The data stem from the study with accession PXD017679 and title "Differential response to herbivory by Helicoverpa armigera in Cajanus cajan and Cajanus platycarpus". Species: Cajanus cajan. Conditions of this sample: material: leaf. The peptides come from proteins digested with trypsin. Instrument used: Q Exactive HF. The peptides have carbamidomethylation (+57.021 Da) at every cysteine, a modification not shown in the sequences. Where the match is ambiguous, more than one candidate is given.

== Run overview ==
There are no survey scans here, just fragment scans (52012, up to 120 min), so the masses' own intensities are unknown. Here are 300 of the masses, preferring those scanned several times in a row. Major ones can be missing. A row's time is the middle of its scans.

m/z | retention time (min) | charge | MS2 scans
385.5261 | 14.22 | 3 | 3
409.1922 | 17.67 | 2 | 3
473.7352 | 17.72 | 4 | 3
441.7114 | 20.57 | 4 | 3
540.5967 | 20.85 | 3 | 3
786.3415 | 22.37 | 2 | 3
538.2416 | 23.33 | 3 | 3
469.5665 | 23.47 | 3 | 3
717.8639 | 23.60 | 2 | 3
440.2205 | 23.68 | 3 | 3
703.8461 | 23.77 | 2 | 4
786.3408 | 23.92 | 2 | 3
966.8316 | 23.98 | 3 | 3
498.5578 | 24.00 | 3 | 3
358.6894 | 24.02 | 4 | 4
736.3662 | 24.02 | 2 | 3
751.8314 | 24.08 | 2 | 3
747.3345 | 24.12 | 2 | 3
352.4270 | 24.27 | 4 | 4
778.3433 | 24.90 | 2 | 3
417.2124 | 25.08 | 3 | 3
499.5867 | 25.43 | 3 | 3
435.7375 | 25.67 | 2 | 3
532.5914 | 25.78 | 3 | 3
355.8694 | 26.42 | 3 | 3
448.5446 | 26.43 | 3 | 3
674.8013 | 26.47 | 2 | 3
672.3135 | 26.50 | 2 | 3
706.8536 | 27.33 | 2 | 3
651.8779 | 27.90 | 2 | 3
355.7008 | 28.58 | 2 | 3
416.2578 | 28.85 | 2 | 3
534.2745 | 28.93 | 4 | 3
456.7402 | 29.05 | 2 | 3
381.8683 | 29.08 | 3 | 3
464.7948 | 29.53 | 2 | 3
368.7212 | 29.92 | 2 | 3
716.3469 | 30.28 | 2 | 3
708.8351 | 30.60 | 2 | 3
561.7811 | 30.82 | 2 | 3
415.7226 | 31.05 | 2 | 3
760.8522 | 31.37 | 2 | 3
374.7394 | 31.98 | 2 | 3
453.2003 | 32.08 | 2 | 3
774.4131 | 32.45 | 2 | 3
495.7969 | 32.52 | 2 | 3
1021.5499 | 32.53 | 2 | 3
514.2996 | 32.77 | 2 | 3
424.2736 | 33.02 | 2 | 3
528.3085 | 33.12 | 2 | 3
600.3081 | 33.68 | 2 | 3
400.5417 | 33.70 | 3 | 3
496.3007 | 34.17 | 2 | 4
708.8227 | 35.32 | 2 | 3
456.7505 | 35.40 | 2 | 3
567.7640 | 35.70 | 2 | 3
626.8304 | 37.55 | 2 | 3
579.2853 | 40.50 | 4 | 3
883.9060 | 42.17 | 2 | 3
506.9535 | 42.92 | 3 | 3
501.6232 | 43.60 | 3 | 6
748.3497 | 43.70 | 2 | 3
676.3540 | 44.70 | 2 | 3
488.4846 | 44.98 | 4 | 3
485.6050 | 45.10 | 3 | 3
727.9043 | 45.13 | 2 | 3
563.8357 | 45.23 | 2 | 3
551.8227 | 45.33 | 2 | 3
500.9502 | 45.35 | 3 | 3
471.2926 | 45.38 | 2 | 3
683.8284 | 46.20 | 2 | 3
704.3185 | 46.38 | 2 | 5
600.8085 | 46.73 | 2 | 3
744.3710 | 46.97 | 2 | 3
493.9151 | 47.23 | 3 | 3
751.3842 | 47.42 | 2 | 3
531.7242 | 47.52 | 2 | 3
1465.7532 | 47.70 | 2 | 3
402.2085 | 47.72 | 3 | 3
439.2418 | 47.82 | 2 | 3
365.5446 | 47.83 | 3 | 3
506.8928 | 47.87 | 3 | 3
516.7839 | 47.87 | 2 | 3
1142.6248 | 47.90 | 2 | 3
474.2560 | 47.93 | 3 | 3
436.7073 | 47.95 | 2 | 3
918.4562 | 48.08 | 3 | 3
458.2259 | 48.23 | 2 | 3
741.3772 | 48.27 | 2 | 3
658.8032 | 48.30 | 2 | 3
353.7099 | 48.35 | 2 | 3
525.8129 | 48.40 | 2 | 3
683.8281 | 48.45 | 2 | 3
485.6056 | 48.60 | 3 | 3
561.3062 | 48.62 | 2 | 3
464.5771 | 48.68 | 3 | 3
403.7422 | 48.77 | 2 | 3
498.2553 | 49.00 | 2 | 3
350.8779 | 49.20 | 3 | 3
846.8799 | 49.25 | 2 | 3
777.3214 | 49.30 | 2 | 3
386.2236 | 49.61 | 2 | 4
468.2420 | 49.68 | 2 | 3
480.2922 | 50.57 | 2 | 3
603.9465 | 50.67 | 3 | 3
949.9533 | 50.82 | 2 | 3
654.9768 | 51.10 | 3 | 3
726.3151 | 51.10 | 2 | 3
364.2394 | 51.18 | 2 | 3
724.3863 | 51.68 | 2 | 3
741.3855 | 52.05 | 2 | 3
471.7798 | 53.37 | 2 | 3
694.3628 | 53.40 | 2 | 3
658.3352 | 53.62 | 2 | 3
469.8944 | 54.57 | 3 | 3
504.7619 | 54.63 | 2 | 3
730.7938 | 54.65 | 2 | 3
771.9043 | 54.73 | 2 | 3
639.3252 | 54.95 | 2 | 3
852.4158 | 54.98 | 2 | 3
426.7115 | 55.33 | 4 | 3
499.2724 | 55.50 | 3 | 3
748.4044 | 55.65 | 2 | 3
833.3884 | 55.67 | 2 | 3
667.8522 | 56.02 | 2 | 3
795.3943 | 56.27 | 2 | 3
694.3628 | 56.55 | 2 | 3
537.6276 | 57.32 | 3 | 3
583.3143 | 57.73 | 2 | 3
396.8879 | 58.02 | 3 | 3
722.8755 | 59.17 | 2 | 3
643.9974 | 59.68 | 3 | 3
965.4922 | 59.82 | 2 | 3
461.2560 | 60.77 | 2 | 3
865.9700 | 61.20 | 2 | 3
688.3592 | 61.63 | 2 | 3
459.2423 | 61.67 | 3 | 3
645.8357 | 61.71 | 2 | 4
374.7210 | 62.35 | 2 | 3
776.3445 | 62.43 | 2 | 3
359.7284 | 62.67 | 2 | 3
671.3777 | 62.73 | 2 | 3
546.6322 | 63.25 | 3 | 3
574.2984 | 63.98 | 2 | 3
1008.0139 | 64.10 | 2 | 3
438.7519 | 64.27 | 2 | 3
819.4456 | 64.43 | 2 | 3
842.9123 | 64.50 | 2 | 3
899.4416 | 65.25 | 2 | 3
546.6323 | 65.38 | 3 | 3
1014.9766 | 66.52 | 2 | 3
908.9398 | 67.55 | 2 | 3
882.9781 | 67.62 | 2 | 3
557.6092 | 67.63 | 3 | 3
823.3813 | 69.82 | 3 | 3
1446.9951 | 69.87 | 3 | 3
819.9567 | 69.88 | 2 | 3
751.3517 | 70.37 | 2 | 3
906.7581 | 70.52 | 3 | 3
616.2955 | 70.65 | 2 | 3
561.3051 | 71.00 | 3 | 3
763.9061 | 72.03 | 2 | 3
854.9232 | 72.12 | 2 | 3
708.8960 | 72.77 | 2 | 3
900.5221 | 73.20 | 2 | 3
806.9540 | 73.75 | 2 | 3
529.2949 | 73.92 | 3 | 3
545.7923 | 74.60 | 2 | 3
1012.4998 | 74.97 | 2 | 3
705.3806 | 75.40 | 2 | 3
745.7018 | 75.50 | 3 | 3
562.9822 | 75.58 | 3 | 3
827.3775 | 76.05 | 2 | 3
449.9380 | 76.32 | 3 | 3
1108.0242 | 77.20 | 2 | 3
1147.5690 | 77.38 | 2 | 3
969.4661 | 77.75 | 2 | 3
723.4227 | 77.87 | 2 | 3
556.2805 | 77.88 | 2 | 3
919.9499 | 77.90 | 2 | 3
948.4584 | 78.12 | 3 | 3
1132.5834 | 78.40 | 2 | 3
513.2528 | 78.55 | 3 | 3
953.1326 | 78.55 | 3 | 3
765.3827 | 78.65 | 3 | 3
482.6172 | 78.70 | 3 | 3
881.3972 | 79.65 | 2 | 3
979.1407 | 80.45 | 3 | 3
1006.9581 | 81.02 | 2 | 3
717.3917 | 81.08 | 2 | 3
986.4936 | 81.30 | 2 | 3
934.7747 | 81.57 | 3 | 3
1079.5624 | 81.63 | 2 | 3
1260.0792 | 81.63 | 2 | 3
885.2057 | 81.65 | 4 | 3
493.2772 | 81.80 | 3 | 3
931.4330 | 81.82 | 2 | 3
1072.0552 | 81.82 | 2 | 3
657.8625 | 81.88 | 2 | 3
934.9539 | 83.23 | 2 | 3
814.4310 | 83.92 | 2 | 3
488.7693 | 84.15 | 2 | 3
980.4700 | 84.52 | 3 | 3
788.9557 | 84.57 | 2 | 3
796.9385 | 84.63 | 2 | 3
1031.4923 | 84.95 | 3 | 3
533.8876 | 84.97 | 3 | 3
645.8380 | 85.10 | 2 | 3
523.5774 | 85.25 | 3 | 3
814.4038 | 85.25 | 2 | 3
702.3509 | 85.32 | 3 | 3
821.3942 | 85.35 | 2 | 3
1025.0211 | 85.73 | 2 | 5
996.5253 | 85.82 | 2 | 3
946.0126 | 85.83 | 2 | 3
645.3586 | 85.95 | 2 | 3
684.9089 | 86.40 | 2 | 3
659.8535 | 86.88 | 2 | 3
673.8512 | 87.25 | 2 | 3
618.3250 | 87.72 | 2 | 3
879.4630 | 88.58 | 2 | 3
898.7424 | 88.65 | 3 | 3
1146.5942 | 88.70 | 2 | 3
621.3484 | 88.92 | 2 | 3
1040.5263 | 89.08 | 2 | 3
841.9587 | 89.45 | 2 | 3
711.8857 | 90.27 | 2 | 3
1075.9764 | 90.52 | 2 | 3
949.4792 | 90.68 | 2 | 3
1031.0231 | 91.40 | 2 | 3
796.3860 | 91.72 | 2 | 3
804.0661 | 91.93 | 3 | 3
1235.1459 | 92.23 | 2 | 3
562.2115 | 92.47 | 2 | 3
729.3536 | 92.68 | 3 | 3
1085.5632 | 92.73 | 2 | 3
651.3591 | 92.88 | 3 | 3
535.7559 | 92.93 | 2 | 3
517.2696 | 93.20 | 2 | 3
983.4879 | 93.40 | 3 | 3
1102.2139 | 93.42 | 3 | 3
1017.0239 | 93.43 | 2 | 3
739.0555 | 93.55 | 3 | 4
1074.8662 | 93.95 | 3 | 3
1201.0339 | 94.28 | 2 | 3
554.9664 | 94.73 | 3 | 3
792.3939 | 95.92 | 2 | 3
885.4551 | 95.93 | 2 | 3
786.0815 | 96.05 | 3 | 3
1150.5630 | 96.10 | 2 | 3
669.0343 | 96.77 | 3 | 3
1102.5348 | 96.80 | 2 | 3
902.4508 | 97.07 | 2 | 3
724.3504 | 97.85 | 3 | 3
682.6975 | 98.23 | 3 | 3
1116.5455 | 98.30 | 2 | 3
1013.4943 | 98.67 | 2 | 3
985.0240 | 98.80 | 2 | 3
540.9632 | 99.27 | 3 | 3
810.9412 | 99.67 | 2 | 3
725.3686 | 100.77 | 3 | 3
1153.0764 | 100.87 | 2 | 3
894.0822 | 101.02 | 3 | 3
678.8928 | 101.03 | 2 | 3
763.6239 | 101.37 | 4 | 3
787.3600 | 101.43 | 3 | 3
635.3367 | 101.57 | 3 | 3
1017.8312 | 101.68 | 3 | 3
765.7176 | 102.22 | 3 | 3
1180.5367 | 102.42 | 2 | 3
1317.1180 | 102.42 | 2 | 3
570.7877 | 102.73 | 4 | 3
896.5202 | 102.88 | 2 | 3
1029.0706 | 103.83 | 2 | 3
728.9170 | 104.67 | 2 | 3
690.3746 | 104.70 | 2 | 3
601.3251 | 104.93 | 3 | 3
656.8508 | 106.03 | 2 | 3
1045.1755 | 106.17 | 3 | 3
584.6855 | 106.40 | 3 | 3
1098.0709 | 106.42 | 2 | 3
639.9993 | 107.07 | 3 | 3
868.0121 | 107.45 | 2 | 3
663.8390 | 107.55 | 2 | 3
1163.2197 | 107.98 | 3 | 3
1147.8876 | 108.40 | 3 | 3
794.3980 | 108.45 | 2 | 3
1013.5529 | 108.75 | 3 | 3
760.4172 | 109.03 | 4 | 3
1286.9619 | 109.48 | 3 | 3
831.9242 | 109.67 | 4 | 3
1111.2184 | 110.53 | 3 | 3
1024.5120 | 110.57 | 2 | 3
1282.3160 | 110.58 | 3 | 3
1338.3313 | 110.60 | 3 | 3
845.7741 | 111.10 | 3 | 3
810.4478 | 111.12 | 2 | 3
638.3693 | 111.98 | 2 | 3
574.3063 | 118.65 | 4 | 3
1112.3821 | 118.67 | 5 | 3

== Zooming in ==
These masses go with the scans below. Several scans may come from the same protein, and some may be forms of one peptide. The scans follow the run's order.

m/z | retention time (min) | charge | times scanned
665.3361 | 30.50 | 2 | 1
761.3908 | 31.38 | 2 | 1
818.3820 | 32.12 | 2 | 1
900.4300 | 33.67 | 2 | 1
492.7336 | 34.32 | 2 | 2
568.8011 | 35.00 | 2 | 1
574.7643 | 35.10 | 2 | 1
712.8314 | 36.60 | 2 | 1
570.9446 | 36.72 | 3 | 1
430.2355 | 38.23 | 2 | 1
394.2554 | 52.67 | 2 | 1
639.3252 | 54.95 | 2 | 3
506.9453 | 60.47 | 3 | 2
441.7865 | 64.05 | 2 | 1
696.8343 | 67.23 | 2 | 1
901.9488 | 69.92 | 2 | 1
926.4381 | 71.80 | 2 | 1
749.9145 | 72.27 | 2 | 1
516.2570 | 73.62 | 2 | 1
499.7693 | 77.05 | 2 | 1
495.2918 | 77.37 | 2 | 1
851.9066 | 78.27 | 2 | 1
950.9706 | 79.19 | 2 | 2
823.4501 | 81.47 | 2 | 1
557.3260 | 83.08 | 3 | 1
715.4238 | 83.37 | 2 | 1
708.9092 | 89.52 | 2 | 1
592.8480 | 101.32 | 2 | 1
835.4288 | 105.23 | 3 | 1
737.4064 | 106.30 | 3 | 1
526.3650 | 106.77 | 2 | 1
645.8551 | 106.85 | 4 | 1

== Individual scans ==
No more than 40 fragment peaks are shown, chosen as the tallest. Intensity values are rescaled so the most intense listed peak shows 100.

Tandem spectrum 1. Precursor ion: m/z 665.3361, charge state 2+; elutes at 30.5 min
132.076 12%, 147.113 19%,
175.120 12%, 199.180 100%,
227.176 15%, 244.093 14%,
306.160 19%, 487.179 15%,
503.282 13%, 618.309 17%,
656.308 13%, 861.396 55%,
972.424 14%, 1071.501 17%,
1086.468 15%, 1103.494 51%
Candidate peptides:
- LINQDQDQEVK - 99%
What each peak is: y1 = 147.113; a2 = 199.180; b2 = 227.176; internal-QD = 244.093; internal-QDQD = 487.179; y4 = 503.282; y5 = 618.309; y7 = 861.396; y8-17 = 972.424; y9-17 = 1086.468; y9 = 1103.494

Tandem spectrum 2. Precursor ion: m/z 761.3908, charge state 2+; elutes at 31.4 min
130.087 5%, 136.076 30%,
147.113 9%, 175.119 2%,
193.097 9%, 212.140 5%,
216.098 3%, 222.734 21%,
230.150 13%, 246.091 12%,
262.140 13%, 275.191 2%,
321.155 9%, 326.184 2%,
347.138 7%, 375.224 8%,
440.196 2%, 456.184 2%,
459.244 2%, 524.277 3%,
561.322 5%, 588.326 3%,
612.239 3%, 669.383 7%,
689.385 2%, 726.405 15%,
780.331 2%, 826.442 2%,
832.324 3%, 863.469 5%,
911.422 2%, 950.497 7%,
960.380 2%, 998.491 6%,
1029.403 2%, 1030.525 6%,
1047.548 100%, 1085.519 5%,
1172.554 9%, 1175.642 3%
Candidate peptides:
- MNTKPSHGPIHFR - 99%
What each peak is: y1 = 175.119; internal-TK-18 = 212.140; internal-NT = 216.098; internal-TK = 230.150; b2 = 246.091; b6-18^2+ = 321.155; b3 = 347.138; y3 = 459.244; y9^2+ = 524.277; y10^2+ = 588.326; y5 = 669.383; y6 = 726.405; y7 = 863.469; y8 = 950.497; y9-17 = 1030.525; y9 = 1047.548; y10 = 1175.642
Probably mixed in: AGGYSSDGHQSVLDK, charge 2, m/z 760.85; its peaks: y1 = 147.113; y2 = 262.140; y3 = 375.224; y5 = 561.322; y6 = 689.385; y7 = 826.442; b9 = 832.324; b10 = 960.380; y9 = 998.491; y10 = 1085.519; y11 = 1172.554

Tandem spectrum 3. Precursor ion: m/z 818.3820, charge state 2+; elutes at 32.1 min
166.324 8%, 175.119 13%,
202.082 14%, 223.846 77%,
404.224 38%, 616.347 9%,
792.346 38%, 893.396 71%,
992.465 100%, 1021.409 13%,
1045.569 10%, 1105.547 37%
Candidate peptides:
- NSSNQIVTGSEDGTAR - 90%
What each peak is: y1 = 175.119; b2 = 202.082; y4 = 404.224; y8 = 792.346; y9 = 893.396; y10 = 992.465; y11 = 1105.547

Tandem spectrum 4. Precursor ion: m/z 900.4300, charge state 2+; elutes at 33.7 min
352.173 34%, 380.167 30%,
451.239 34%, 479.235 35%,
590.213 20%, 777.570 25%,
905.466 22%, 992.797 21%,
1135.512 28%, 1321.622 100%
Candidate peptides:
- GANHVSVDDGTNTVSGAAK - 60%
What each peak is: a4 = 352.173; b4 = 380.167; a5 = 451.239; b5 = 479.235; y10 = 905.466; y12 = 1135.512; y14 = 1321.622

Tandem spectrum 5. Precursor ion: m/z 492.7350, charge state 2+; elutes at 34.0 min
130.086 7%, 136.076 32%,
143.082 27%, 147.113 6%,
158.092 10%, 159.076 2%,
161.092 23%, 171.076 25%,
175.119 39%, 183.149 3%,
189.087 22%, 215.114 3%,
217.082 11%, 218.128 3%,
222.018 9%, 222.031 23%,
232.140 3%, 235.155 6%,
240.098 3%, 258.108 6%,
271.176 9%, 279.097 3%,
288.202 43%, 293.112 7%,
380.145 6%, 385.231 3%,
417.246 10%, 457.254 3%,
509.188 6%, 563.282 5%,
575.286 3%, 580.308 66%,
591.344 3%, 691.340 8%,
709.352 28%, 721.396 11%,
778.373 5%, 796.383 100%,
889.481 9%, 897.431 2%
Candidate peptides:
- STSEYEIR - 99%
What each peak is: immonium Y = 136.076; y1-17 = 158.092; a2 = 161.092; b2-18 = 171.076; y1 = 175.119; b2 = 189.087; internal-SE = 217.082; b3-18 = 258.108; y2-17 = 271.176; y2 = 288.202; internal-EY = 293.112; internal-SEY = 380.145; y3 = 417.246; internal-SEYE = 509.188; y4-17 = 563.282; y4 = 580.308; y5-18 = 691.340; y5 = 709.352; y6-18 = 778.373; y6 = 796.383; y7 = 897.431

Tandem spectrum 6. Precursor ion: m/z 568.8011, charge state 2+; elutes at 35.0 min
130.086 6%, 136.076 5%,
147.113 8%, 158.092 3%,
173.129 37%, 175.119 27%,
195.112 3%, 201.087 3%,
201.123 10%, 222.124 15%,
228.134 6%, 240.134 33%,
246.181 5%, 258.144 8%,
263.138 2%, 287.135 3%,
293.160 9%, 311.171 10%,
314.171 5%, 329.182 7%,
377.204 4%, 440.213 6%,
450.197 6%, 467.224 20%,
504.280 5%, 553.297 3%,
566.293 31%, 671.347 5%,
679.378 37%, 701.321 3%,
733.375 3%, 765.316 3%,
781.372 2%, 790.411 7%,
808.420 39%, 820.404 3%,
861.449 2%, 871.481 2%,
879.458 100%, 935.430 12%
Candidate peptides:
- EKAELVYER - 99%
What each peak is: immonium Y = 136.076; y1-17 = 158.092; y1 = 175.119; internal-AE = 201.087; b2-18 = 240.134; b2 = 258.144; internal-VY = 263.138; y2-17 = 287.135; b3-18 = 311.171; internal-AEL = 314.171; b3 = 329.182; b4-18 = 440.213; y3-17 = 450.197; y3 = 467.224; y8^2+ = 504.280; b5-18 = 553.297; y4 = 566.293; y5 = 679.378; y6-18 = 790.411; y6 = 808.420; y7-18 = 861.449; y7 = 879.458
Probably mixed in: SIDSGGELTEK, charge 2, m/z 568.28; its peaks: y1 = 147.113; b2 = 201.123; y3 = 377.204; y7 = 733.375; y8 = 820.404; y9 = 935.430

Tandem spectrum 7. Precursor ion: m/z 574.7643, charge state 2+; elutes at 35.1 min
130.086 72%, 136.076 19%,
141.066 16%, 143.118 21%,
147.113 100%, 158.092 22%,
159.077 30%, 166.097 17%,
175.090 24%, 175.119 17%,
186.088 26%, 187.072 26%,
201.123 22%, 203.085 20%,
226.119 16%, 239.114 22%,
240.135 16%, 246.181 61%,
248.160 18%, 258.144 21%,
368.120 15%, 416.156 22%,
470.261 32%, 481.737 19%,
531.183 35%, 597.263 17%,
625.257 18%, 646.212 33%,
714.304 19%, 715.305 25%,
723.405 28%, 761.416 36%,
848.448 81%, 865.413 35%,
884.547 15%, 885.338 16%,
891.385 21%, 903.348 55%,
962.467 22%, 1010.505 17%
Candidate peptides:
- SGLDDHYDVK - 90%
What each peak is: y1-17 = 130.086; immonium Y = 136.076; y1 = 147.113; b3-18 = 240.135; y2 = 246.181; b3 = 258.144; internal-DDH = 368.120; internal-DHY = 416.156; internal-DDHY = 531.183; a6 = 597.263; b6 = 625.257; b8-18 = 885.338; y7 = 891.385; b8 = 903.348

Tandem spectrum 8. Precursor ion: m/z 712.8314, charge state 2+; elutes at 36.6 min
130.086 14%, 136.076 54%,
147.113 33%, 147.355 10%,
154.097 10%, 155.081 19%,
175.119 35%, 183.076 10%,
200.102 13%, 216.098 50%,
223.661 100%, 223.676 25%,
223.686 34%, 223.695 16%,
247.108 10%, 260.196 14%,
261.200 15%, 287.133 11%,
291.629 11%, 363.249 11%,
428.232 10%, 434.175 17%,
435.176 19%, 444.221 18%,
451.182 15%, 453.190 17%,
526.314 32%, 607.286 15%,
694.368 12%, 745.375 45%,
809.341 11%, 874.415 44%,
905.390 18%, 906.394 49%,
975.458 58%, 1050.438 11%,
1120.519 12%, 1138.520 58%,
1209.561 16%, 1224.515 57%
Candidate peptides:
- NTAYTEGFHAGTR - 98%
What each peak is: immonium Y = 136.076; y1 = 175.119; b2 = 216.098; b3 = 287.133; internal-YTEG = 451.182; y7 = 745.375; y8 = 874.415; y9 = 975.458; y10-18 = 1120.519; y10 = 1138.520; y11 = 1209.561

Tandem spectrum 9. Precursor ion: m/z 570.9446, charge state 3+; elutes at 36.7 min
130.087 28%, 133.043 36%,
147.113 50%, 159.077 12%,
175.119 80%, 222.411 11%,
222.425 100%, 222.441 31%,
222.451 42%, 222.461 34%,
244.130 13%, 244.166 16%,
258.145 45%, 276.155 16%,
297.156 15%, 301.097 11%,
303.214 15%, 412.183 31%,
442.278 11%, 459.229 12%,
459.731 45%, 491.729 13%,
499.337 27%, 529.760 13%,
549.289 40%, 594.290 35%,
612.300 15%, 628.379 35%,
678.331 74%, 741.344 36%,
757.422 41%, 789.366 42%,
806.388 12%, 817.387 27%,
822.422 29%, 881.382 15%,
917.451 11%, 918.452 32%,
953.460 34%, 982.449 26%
Candidate peptides:
- QSVDKAEFQESSVEK - 90%
What each peak is: y1-17 = 130.087; y1 = 147.113; y2-18 = 258.145; y2 = 276.155; b3-18 = 297.156; b4-18 = 412.183; y5 = 549.289; b6-17 = 612.300; y6 = 678.331; b7-17 = 741.344; y7-17 = 789.366; y7 = 806.388; y8 = 953.460

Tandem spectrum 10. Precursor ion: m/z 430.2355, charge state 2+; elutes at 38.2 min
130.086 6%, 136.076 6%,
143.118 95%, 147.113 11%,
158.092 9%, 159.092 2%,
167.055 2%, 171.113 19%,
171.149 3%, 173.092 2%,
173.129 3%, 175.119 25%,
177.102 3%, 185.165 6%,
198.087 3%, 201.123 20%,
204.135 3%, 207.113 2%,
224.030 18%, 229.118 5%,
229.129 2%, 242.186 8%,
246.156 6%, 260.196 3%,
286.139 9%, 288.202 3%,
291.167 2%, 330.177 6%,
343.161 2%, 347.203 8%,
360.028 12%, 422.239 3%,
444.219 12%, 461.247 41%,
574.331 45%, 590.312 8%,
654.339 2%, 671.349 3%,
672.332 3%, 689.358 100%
Candidate peptides:
- GIDINTAR - 99%
What each peak is: a2 = 143.118; y1-17 = 158.092; b2 = 171.113; internal-TA = 173.092; y1 = 175.119; internal-ID-28 = 201.123; internal-ID = 229.118; y2-17 = 229.129; y2 = 246.156; b3 = 286.139; y3-17 = 330.177; internal-DIN = 343.161; y3 = 347.203; y4-17 = 444.219; y4 = 461.247; y5 = 574.331; y6-18 = 671.349; y6-17 = 672.332; y6 = 689.358

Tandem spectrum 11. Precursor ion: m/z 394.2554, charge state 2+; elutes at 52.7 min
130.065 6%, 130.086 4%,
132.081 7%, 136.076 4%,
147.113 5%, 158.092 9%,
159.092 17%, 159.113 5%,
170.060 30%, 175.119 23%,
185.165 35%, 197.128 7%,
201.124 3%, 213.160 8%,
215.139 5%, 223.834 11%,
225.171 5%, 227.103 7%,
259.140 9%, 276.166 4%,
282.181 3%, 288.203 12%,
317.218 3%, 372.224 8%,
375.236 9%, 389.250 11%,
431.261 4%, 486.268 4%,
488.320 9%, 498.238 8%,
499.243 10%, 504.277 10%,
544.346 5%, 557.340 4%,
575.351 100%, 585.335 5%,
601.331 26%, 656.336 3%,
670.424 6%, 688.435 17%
Candidate peptides:
- LVSSLLR - 30%
- VISTVLR - 30%
What each peak is for the first candidate: y1-17 = 158.092; y1 = 175.119; a2 = 185.165; internal-SL = 201.124; b2 = 213.160; b3-18 = 282.181; y2 = 288.203; y4 = 488.320; y5-18 = 557.340; y5 = 575.351

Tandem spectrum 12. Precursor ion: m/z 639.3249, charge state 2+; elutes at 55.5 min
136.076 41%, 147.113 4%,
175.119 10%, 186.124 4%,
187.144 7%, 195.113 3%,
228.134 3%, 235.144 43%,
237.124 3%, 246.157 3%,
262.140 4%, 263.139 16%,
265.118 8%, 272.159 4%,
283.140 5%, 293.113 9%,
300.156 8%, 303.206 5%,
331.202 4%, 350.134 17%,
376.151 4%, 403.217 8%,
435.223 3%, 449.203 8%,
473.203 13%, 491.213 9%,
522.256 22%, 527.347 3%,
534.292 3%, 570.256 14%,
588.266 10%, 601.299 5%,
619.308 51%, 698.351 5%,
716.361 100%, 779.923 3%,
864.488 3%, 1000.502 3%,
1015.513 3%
Candidate peptides:
- VYEGIPPPYDK - 99%
What each peak is: immonium Y = 136.076; y1 = 147.113; internal-PP = 195.113; a2 = 235.144; y2 = 262.140; b2 = 263.139; internal-YE-28 = 265.118; internal-YE = 293.113; internal-EGI = 300.156; internal-YEG = 350.134; internal-PYD = 376.151; y8-17^2+ = 435.223; b4 = 449.203; internal-PPYD = 473.203; y4 = 522.256; internal-PPPYD = 570.256; y5-18 = 601.299; y5 = 619.308; y6-18 = 698.351; y6 = 716.361; y9 = 1015.513

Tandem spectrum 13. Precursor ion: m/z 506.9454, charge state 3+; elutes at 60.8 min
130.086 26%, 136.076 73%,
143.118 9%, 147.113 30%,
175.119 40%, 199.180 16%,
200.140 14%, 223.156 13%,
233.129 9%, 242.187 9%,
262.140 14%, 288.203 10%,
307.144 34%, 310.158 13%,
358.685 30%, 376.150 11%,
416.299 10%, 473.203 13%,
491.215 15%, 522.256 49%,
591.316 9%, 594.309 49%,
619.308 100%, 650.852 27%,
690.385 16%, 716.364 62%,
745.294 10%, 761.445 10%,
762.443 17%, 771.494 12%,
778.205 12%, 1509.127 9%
Compared with scan 12, this peptide measures about 241.18 Da heavier. The peaks in common include that scan's y1, y2, y4, y5 and y6. Moved by the same mass: that scan's b4 to 690.385 (b6 here).
Candidate peptides:
- LKVYEGIPPPYDK - 99%
What each peak is: y1-17 = 130.086; immonium Y = 136.076; y1 = 147.113; b2 = 242.187; y2 = 262.140; y5^2+ = 310.158; y6^2+ = 358.685; internal-PYD = 376.150; internal-PPYD = 473.203; y4 = 522.256; y5 = 619.308; b6 = 690.385; y6 = 716.364

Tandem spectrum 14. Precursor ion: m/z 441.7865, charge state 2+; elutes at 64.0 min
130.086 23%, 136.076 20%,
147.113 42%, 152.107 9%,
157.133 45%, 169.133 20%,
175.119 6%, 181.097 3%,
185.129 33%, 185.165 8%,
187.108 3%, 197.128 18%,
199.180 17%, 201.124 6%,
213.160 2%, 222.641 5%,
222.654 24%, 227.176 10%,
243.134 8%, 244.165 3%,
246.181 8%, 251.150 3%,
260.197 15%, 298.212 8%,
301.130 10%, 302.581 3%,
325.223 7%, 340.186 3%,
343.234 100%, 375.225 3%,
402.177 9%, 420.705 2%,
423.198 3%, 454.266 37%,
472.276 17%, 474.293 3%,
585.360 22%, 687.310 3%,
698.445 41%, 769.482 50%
Candidate peptides:
- IALIEPVK - 99%
What each peak is: y1-17 = 130.086; y1 = 147.113; a2 = 157.133; internal-PV-28 = 169.133; b2 = 185.129; internal-PV = 197.128; internal-LI-28 = 199.180; internal-LI = 227.176; internal-IE = 243.134; y2 = 246.181; b3 = 298.212; y3-18 = 325.223; internal-IEP = 340.186; y3 = 343.234; y4-18 = 454.266; y4 = 472.276; y5 = 585.360; y6 = 698.445; y7 = 769.482
Probably mixed in: TYHIGDYVDIK, charge 3, m/z 441.89; its peaks: y2 = 260.197; y3 = 375.225; b3 = 402.177; y4 = 474.293; b6 = 687.310

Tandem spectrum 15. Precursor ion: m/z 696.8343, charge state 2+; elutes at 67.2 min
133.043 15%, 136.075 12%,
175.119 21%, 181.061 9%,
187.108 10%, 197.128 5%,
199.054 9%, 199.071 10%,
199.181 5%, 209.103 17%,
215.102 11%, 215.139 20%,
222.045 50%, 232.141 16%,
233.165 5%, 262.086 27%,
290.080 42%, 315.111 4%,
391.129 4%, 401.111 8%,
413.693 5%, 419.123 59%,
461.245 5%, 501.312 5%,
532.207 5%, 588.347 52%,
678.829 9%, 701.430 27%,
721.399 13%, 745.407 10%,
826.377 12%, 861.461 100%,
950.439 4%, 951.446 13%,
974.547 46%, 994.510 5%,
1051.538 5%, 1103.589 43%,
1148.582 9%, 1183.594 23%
Candidate peptides:
- CEEICISGGLVR - 99%
What each peak is: a1 = 133.043; y1 = 175.119; a2 = 262.086; b2 = 290.080; a3 = 391.129; b3-18 = 401.111; b3 = 419.123; y5 = 501.312; b4 = 532.207; y6 = 588.347; y7 = 701.430; y8 = 861.461; y9 = 974.547; y10 = 1103.589
Probably mixed in: ENPGCLFIATNR, charge 2, m/z 696.34; its peaks: y4 = 461.245; y6 = 721.399; y8 = 994.510; y9 = 1051.538; y10 = 1148.582

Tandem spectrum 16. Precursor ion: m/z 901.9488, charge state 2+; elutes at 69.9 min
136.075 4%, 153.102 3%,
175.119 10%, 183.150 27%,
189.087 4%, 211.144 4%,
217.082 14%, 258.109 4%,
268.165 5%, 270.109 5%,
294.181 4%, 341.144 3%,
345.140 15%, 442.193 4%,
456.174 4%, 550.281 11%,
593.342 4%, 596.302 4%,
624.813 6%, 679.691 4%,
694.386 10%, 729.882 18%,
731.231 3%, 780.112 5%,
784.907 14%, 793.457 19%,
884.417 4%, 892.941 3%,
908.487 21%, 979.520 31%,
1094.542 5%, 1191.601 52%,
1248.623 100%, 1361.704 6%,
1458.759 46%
Candidate peptides:
- SEQPIGPDADVTYAALR - 99%
What each peak is: immonium Y = 136.075; y1 = 175.119; internal-PI-28 = 183.150; a2 = 189.087; internal-PI = 211.144; b2 = 217.082; internal-EQ = 258.109; internal-PIG = 268.165; internal-GPD = 270.109; internal-GPDA = 341.144; b3 = 345.140; b4 = 442.193; y5 = 593.342; y11^2+ = 596.302; y12^2+ = 624.813; y6 = 694.386; y14^2+ = 729.882; y15-18^2+ = 784.907; y7 = 793.457; parent-18^2+ = 892.941; y8 = 908.487; y9 = 979.520; y10 = 1094.542; y11 = 1191.601; y12 = 1248.623; y13 = 1361.704; y14 = 1458.759

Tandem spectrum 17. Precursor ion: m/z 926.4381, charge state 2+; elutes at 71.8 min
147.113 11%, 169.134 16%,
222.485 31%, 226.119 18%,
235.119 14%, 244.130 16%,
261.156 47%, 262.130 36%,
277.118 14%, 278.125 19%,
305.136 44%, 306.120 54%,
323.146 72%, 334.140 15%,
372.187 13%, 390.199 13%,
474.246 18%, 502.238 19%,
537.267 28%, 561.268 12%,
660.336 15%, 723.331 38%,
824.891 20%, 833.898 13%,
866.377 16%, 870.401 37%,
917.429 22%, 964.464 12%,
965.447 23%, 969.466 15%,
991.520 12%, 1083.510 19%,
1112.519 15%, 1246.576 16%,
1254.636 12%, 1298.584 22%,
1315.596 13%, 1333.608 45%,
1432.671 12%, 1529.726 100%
Candidate peptides: unassigned

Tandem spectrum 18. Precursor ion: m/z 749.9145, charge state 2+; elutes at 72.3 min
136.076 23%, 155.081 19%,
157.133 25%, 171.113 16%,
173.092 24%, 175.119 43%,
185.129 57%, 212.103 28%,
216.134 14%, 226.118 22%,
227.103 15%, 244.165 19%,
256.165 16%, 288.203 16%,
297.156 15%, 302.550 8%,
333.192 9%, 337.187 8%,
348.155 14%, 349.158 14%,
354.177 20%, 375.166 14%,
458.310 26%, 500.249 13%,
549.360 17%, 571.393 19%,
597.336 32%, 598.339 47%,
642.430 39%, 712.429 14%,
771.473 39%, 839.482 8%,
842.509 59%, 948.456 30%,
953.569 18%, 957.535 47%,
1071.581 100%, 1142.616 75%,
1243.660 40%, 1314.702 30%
Candidate peptides:
- IAATANDAEALGIIR - 99%
What each peak is: internal-AT-18 = 155.081; a2 = 157.133; internal-LG = 171.113; internal-AT = 173.092; y1 = 175.119; b2 = 185.129; b3 = 256.165; y2 = 288.203; y4 = 458.310; y5 = 571.393; y6 = 642.430; y7 = 771.473; y8 = 842.509; y9 = 957.535; y10 = 1071.581; y11 = 1142.616; y12 = 1243.660; y13 = 1314.702

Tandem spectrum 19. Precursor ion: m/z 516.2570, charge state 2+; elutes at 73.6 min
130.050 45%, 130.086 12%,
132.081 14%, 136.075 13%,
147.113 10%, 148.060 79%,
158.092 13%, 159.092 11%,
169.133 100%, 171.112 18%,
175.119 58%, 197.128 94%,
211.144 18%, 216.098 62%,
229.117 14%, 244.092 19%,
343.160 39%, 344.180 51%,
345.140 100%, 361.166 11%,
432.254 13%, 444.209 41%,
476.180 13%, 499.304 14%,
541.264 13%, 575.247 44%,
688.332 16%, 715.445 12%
Candidate peptides:
- TNEVMIPVE - 99%
What each peak is: y1-18 = 130.050; y1 = 148.060; internal-PV-28 = 169.133; internal-PV = 197.128; internal-IP = 211.144; b2 = 216.098; y2-18 = 229.117; internal-NE = 244.092; internal-NEV = 343.160; y3 = 344.180; b3 = 345.140; b4 = 444.209; b5 = 575.247; b6 = 688.332

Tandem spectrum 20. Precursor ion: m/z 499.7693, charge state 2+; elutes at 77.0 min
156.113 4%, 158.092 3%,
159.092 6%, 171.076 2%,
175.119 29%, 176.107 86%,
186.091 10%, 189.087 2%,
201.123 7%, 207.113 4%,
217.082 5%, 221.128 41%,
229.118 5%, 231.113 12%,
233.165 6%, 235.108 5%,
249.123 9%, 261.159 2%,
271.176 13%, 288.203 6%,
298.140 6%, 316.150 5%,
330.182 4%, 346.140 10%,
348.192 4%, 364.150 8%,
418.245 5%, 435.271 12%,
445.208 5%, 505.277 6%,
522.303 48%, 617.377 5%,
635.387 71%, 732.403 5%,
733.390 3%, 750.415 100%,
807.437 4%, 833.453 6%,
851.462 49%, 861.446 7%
Candidate peptides:
- FTDLSFIR - 99%
What each peak is: y1-17 = 158.092; y1 = 175.119; internal-TD-28 = 189.087; internal-LS = 201.123; internal-SF-28 = 207.113; internal-TD = 217.082; a2 = 221.128; internal-DL = 229.118; b2-18 = 231.113; internal-FI-28 = 233.165; internal-SF = 235.108; b2 = 249.123; internal-FI = 261.159; y2-17 = 271.176; y2 = 288.203; internal-DLS-18 = 298.140; internal-DLS = 316.150; internal-LSF-18 = 330.182; b3-18 = 346.140; internal-LSF = 348.192; b3 = 364.150; y3-17 = 418.245; y3 = 435.271; y4-17 = 505.277; y4 = 522.303; y5-18 = 617.377; y5 = 635.387; y6-18 = 732.403; y6-17 = 733.390; y6 = 750.415; y7-18 = 833.453; y7 = 851.462

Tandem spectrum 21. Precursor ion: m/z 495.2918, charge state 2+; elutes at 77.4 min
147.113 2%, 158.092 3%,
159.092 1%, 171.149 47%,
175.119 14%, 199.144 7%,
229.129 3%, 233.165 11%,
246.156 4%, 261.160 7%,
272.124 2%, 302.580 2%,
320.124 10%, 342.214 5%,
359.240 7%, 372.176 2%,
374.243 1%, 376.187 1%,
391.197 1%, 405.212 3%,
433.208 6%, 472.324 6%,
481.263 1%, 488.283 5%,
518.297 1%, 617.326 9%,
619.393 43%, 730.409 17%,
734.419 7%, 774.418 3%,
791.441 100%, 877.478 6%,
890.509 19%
Candidate peptides:
- VVGDFLLAR - 99%
What each peak is: y1-17 = 158.092; a2 = 171.149; y1 = 175.119; b2 = 199.144; y2-17 = 229.129; internal-FL-28 = 233.165; y2 = 246.156; internal-FL = 261.160; internal-VGD = 272.124; internal-GDF = 320.124; y3-17 = 342.214; y3 = 359.240; internal-FLL = 374.243; internal-DFL = 376.187; internal-GDFL = 433.208; y4 = 472.324; y5 = 619.393; y6 = 734.419; y7-17 = 774.418; y7 = 791.441; y8 = 890.509

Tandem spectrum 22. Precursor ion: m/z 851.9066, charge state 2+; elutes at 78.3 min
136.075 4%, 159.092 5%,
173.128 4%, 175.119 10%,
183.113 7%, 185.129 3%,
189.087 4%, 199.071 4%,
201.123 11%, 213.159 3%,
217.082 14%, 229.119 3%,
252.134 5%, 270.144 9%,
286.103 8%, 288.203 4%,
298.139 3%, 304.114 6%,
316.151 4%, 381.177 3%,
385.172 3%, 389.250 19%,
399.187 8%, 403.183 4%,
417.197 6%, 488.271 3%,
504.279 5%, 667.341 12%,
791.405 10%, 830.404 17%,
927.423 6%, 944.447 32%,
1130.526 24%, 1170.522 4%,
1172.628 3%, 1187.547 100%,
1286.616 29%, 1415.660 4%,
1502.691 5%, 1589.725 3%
Candidate peptides:
- LSSEVGWNYYDTIR - 99%
What each peak is: immonium Y = 136.075; immonium W = 159.092; a2 = 173.128; y1 = 175.119; b2-18 = 183.113; internal-SE-28 = 189.087; internal-SE-18 = 199.071; b2 = 201.123; internal-SE = 217.082; internal-EV = 229.119; b3-18 = 270.144; internal-SSE-18 = 286.103; y2 = 288.203; internal-SEV-18 = 298.139; internal-SSE = 304.114; internal-SEV = 316.151; y3 = 389.250; b4-18 = 399.187; internal-SSEV = 403.183; b4 = 417.197; y4 = 504.279; y5 = 667.341; y6 = 830.404; y7-17 = 927.423; y7 = 944.447; y8 = 1130.526; y9-17 = 1170.522; y9 = 1187.547; y10 = 1286.616; y11 = 1415.660; y12 = 1502.691; y13 = 1589.725

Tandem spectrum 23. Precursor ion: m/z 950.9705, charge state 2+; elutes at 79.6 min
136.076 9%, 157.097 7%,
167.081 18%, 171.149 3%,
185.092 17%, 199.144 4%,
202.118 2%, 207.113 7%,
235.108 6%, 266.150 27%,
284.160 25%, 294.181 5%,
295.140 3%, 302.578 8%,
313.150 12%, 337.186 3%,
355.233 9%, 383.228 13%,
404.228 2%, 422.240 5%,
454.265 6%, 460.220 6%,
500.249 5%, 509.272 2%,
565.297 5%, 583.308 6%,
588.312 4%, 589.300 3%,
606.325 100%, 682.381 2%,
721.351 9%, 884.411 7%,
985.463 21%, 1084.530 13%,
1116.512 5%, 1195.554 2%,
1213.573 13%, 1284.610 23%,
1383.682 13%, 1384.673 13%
Candidate peptides:
- YAPSVVAEVTYDPSQFK - 99%
What each peak is: immonium Y = 136.076; internal-PS-28 = 157.097; internal-PS-18 = 167.081; internal-VV-28 = 171.149; internal-PS = 185.092; internal-VV = 199.144; a2 = 207.113; b2 = 235.108; internal-PSV-18 = 266.150; internal-PSV = 284.160; y2 = 294.181; internal-PSQ-18 = 295.140; internal-PSQ = 313.150; internal-PSVV = 383.228; y3-18 = 404.228; y3 = 422.240; internal-PSVVA = 454.265; internal-PSQF = 460.220; b5-18 = 500.249; y4 = 509.272; internal-PSVVAE = 583.308; y5-18 = 588.312; y5-17 = 589.300; y5 = 606.325; y6 = 721.351; y7 = 884.411; y8 = 985.463; y9 = 1084.530; y10-18 = 1195.554; y10 = 1213.573; y11 = 1284.610; y12 = 1383.682

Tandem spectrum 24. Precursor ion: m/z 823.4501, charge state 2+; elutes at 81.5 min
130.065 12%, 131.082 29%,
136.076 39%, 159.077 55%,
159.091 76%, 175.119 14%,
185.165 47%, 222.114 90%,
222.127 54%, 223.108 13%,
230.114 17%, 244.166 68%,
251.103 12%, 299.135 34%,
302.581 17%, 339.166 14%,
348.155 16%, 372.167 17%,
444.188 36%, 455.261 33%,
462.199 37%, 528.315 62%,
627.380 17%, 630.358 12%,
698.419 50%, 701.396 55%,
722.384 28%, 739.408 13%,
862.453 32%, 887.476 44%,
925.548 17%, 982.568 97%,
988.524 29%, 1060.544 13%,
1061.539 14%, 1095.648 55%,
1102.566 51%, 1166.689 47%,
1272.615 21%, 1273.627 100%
Candidate peptides:
- SAASYALGNIAVGNLPK - 99%
What each peak is: a2 = 131.082; immonium Y = 136.076; b2 = 159.077; internal-SY-28 = 223.108; b3 = 230.114; y2 = 244.166; internal-SY = 251.103; b4-18 = 299.135; b5-18 = 462.199; y5 = 528.315; y6 = 627.380; y7 = 698.419; y9 = 925.548; y10 = 982.568; y11 = 1095.648; y12 = 1166.689; b14-17 = 1272.615

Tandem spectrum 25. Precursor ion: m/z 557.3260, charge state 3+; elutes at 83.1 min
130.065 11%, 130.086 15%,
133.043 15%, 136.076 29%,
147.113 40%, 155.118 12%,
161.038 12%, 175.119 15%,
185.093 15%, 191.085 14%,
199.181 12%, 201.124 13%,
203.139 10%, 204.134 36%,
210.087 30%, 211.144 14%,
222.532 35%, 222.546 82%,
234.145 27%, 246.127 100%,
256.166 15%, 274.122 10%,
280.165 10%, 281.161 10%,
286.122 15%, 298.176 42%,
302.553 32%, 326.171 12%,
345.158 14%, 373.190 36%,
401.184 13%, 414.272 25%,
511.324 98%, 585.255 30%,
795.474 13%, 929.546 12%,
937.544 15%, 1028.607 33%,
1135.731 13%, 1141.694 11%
Candidate peptides:
- CLAALIVSRPEILSK - 90%
What each peak is: y1-17 = 130.086; a1 = 133.043; y1 = 147.113; y2 = 234.145; a2 = 246.127; internal-LAA = 256.166; b2 = 274.122; b3 = 345.158; y8 = 929.546; y9 = 1028.607; y10 = 1141.694

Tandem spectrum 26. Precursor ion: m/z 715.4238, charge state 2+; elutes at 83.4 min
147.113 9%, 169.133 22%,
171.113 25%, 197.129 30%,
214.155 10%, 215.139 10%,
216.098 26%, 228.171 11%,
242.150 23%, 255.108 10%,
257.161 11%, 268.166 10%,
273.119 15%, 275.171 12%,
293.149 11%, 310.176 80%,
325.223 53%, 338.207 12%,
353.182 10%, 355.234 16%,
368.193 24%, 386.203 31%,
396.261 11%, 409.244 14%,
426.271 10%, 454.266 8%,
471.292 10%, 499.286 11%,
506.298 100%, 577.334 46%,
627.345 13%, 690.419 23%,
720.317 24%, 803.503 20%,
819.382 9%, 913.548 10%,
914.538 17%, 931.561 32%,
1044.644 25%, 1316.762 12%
Candidate peptides:
- LGSQIQILAPVKY - 99%
What each peak is: internal-PV-28 = 169.133; b2 = 171.113; internal-PV = 197.129; internal-QI-28 = 214.155; internal-SQ = 216.098; internal-VK = 228.171; internal-QI = 242.150; internal-GSQ-18 = 255.108; internal-APV = 268.166; internal-GSQ = 273.119; y2-17 = 293.149; y2 = 310.176; internal-PVK = 325.223; internal-IQI = 355.234; b4-18 = 368.193; b4 = 386.203; internal-APVK = 396.261; y3 = 409.244; internal-QILA = 426.271; a5 = 471.292; b5 = 499.286; y4 = 506.298; y5 = 577.334; b6 = 627.345; y6 = 690.419; y7 = 803.503; y8-17 = 914.538; y8 = 931.561; y9 = 1044.644; y12 = 1316.762

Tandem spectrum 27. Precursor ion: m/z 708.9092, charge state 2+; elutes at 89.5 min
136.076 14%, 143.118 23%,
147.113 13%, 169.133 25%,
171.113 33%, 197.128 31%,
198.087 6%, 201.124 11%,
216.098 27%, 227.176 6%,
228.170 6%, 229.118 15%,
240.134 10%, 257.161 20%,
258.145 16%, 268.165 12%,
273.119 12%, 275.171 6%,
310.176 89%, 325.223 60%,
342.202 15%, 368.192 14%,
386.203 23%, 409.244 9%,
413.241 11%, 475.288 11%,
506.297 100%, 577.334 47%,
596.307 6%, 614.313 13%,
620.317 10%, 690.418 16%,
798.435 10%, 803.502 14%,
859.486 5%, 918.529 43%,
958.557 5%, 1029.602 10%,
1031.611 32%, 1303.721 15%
Candidate peptides:
- LGSQLDILAPVKY - 99%
What each peak is: immonium Y = 136.076; a2 = 143.118; internal-PV-28 = 169.133; b2 = 171.113; internal-PV = 197.128; internal-SQ-18 = 198.087; internal-LD-28 = 201.124; internal-SQ = 216.098; internal-IL = 227.176; internal-VK = 228.170; internal-LD = 229.118; b3-18 = 240.134; b3 = 258.145; internal-APV = 268.165; internal-GSQ = 273.119; y2 = 310.176; internal-PVK = 325.223; internal-LDI = 342.202; b4-18 = 368.192; b4 = 386.203; y3 = 409.244; internal-DILA = 413.241; y4 = 506.297; y5 = 577.334; b6-18 = 596.307; b6 = 614.313; y6 = 690.418; y7 = 803.502; y8 = 918.529; y9 = 1031.611; y12 = 1303.721

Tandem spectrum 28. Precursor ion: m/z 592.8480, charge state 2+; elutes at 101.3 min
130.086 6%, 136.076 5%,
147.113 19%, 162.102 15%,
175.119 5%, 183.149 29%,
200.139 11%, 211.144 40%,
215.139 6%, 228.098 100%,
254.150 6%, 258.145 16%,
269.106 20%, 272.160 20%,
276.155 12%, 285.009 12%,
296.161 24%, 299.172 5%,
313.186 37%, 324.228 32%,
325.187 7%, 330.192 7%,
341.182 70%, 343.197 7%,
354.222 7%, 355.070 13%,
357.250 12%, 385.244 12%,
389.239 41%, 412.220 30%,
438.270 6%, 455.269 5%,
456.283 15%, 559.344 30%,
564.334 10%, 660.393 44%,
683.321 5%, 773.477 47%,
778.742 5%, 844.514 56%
Candidate peptides:
- [+42.0106]-ANLALTGILEK - 99%
What each peak is: y1-17 = 130.086; y1 = 147.113; internal-LT = 215.139; b2 = 228.098; internal-LTG-18 = 254.150; y2-18 = 258.145; internal-LTG = 272.160; y2 = 276.155; internal-NLA = 299.172; a3 = 313.186; b3 = 341.182; internal-ALTG = 343.197; internal-LTGI = 385.244; y3 = 389.239; b4 = 412.220; y5 = 559.344; y6 = 660.393; y7 = 773.477; y8 = 844.514

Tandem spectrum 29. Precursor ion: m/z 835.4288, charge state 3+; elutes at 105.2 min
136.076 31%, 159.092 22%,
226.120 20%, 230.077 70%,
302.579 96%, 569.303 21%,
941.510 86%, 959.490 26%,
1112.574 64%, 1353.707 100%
Candidate peptides:
- DGGFTVLANYIGALGNPQNTKPEK - 60%
What each peak is: immonium Y = 136.076; internal-PQ = 226.120; b3 = 230.077; internal-PQNTK = 569.303; y8 = 941.510; y10 = 1112.574; y13 = 1353.707

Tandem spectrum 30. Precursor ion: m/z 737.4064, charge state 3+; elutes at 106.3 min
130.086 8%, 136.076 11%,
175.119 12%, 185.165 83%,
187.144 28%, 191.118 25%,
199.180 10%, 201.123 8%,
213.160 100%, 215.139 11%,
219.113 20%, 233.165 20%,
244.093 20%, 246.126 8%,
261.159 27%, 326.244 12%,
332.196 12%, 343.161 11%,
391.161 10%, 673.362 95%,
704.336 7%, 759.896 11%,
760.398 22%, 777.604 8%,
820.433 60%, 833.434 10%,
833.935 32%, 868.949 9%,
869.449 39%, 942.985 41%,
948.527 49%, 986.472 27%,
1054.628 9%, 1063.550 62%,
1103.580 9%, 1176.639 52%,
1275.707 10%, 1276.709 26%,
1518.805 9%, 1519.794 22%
Candidate peptides:
- VLIFAFGGEVIDKFPNSSIR isolated at M+1 - 99%
What each peak is: y1 = 175.119; a2 = 185.165; internal-FA-28 = 191.118; internal-SI = 201.123; b2 = 213.160; internal-FA = 219.113; internal-IF-28 = 233.165; internal-GGE = 244.093; internal-IF = 261.159; b3 = 326.244; internal-IFA = 332.196; internal-GGEV = 343.161; internal-FGGE = 391.161; y6 = 673.362; y14^2+ = 759.896; y14^2+ isotope = 760.398; y7 = 820.433; y15^2+ = 833.434; y15^2+ isotope = 833.935; y16^2+ = 868.949; y16^2+ isotope = 869.449; y8 = 948.527; y9 = 1063.550; y10 = 1176.639; y11 = 1275.707; y11 isotope = 1276.709; y14 = 1518.805

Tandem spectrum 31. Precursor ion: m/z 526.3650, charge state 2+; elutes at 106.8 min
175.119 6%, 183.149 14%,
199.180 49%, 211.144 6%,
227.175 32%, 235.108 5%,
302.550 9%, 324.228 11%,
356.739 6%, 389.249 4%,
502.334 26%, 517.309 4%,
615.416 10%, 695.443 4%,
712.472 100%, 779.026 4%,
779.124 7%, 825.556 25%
Candidate peptides:
- LIIPILLTR - 99%
What each peak is: y1 = 175.119; internal-IP-28 = 183.149; a2 = 199.180; internal-IP = 211.144; b2 = 227.175; internal-IIP = 324.228; y6^2+ = 356.739; y3 = 389.249; y4 = 502.334; y5 = 615.416; y6-17 = 695.443; y6 = 712.472; y7 = 825.556

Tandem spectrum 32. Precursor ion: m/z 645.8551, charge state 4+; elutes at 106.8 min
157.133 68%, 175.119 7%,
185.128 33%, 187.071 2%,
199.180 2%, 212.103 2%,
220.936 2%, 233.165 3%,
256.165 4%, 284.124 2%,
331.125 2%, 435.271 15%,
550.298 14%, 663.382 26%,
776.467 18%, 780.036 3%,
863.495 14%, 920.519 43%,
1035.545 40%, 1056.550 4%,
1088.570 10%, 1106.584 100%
Candidate peptides: no peptide assigned

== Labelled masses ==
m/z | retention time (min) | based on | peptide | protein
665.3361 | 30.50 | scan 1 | LINQDQDQEVK | Cullin-associated NEDD8-dissociated protein 1 (A0A151SBE1)
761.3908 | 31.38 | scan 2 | MNTKPSHGPIHFR | 60S ribosomal protein L13a-4 (A0A151RIG1)
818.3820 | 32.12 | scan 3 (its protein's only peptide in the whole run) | NSSNQIVTGSEDGTAR | THO complex subunit 6 isogeny (A0A151SRW3) (rests on one peptide)
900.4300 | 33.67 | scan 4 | GANHVSVDDGTNTVSGAAK (uncertain) | UPF0566 protein (A0A151SK13), if the peptide is right
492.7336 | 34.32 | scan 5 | STSEYEIR | Heme-binding-like protein At3g10130, chloroplastic (A0A151TKY0)
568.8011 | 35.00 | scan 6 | EKAELVYER | a variant or close relative of 60S ribosomal protein L13a-4 (A0A151RIG1)
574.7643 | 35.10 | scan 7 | SGLDDHYDVK | Cullin-associated NEDD8-dissociated protein 1 (A0A151SBE1)
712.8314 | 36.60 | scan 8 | NTAYTEGFHAGTR | UPF0566 protein (A0A151SK13)
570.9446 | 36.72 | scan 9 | QSVDKAEFQESSVEK | Cullin-associated NEDD8-dissociated protein 1 (A0A151SBE1)
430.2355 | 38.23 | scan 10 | GIDINTAR | SUF system FeS cluster assembly SufBD core domain-containing protein (A0A151TJ47)
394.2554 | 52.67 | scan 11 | LVSSLLR (only a guess) | -
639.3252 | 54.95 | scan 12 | VYEGIPPPYDK | 60S ribosomal protein L13a-4 (A0A151RIG1)
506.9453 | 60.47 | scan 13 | LKVYEGIPPPYDK | 60S ribosomal protein L13a-4 (A0A151RIG1)
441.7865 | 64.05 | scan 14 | IALIEPVK | Cullin-associated NEDD8-dissociated protein 1 (A0A151SBE1)
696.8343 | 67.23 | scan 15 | CEEICISGGLVR | 60S ribosomal protein L13a-4 (A0A151RIG1)
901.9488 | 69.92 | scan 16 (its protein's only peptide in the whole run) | SEQPIGPDADVTYAALR | Glycine-rich protein (A0A151TFZ2) (rests on one peptide)
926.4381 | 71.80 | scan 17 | unknown | -
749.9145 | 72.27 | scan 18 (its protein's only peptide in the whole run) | IAATANDAEALGIIR | hydroxyacylglutathione hydrolase (A0A151SUG6) (rests on one peptide)
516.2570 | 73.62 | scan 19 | TNEVMIPVE | Heme-binding-like protein At3g10130, chloroplastic (A0A151TKY0)
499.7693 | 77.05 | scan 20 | FTDLSFIR | SUF system FeS cluster assembly SufBD core domain-containing protein (A0A151TJ47)
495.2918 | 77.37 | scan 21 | VVGDFLLAR | Heme-binding-like protein At3g10130, chloroplastic (A0A151TKY0)
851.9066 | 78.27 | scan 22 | LSSEVGWNYYDTIR | 60S ribosomal protein L13a-4 (A0A151RIG1)
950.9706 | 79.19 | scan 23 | YAPSVVAEVTYDPSQFK | Heme-binding-like protein At3g10130, chloroplastic (A0A151TKY0)
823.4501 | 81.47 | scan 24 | SAASYALGNIAVGNLPK | Cullin-associated NEDD8-dissociated protein 1 (A0A151SBE1)
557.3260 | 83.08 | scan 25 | CLAALIVSRPEILSK | Cullin-associated NEDD8-dissociated protein 1 (A0A151SBE1)
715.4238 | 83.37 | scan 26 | LGSQIQILAPVKY | a variant or close relative of 60S ribosomal protein L13a-4 (A0A151RIG1)
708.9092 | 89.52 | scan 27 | LGSQLDILAPVKY | 60S ribosomal protein L13a-4 (A0A151RIG1)
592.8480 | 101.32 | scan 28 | [+42.0106]-ANLALTGILEK | Cullin-associated NEDD8-dissociated protein 1 (A0A151SBE1)
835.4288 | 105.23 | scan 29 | DGGFTVLANYIGALGNPQNTKPEK (uncertain) | Heme-binding-like protein At3g10130, chloroplastic (A0A151TKY0), if the peptide is right
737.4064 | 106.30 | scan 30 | VLIFAFGGEVIDKFPNSSIR isolated at M+1 | SUF system FeS cluster assembly SufBD core domain-containing protein (A0A151TJ47)
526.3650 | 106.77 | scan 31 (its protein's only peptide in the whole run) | LIIPILLTR | Chaperone protein dnaJ 13 (A0A151TJG3) (rests on one peptide)
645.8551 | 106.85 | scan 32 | unknown | -

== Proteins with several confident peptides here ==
- Scans 1, 7, 9, 14, 24, 25 and 28: 7 peptides of Cullin-associated NEDD8-dissociated protein 1 (KK1_026009, A0A151SBE1). These scans cover residues 2-12, 352-366, 571-581, 874-890, 920-934, 961-968 and 1115-1124 of its 1222 residues.
- Scans 2, 6, 12, 13, 15, 22, 26 and 27: 8 peptides of 60S ribosomal protein L13a-4 (KK1_036192, A0A151RIG1) or of its close relatives.
- Scans 5, 19, 21 and 23: 4 peptides of Heme-binding-like protein At3g10130, chloroplastic (KK1_024055, A0A151TKY0). These scans cover residues 20-27, 29-45, 128-136 and 148-156 of its 156 residues. Scan 29 may belong here too.
- Scans 10, 20 and 30: 3 peptides of SUF system FeS cluster assembly SufBD core domain-containing protein (KK1_013373, A0A151TJ47). These scans cover residues 87-94, 395-402 and 404-423 of its 443 residues.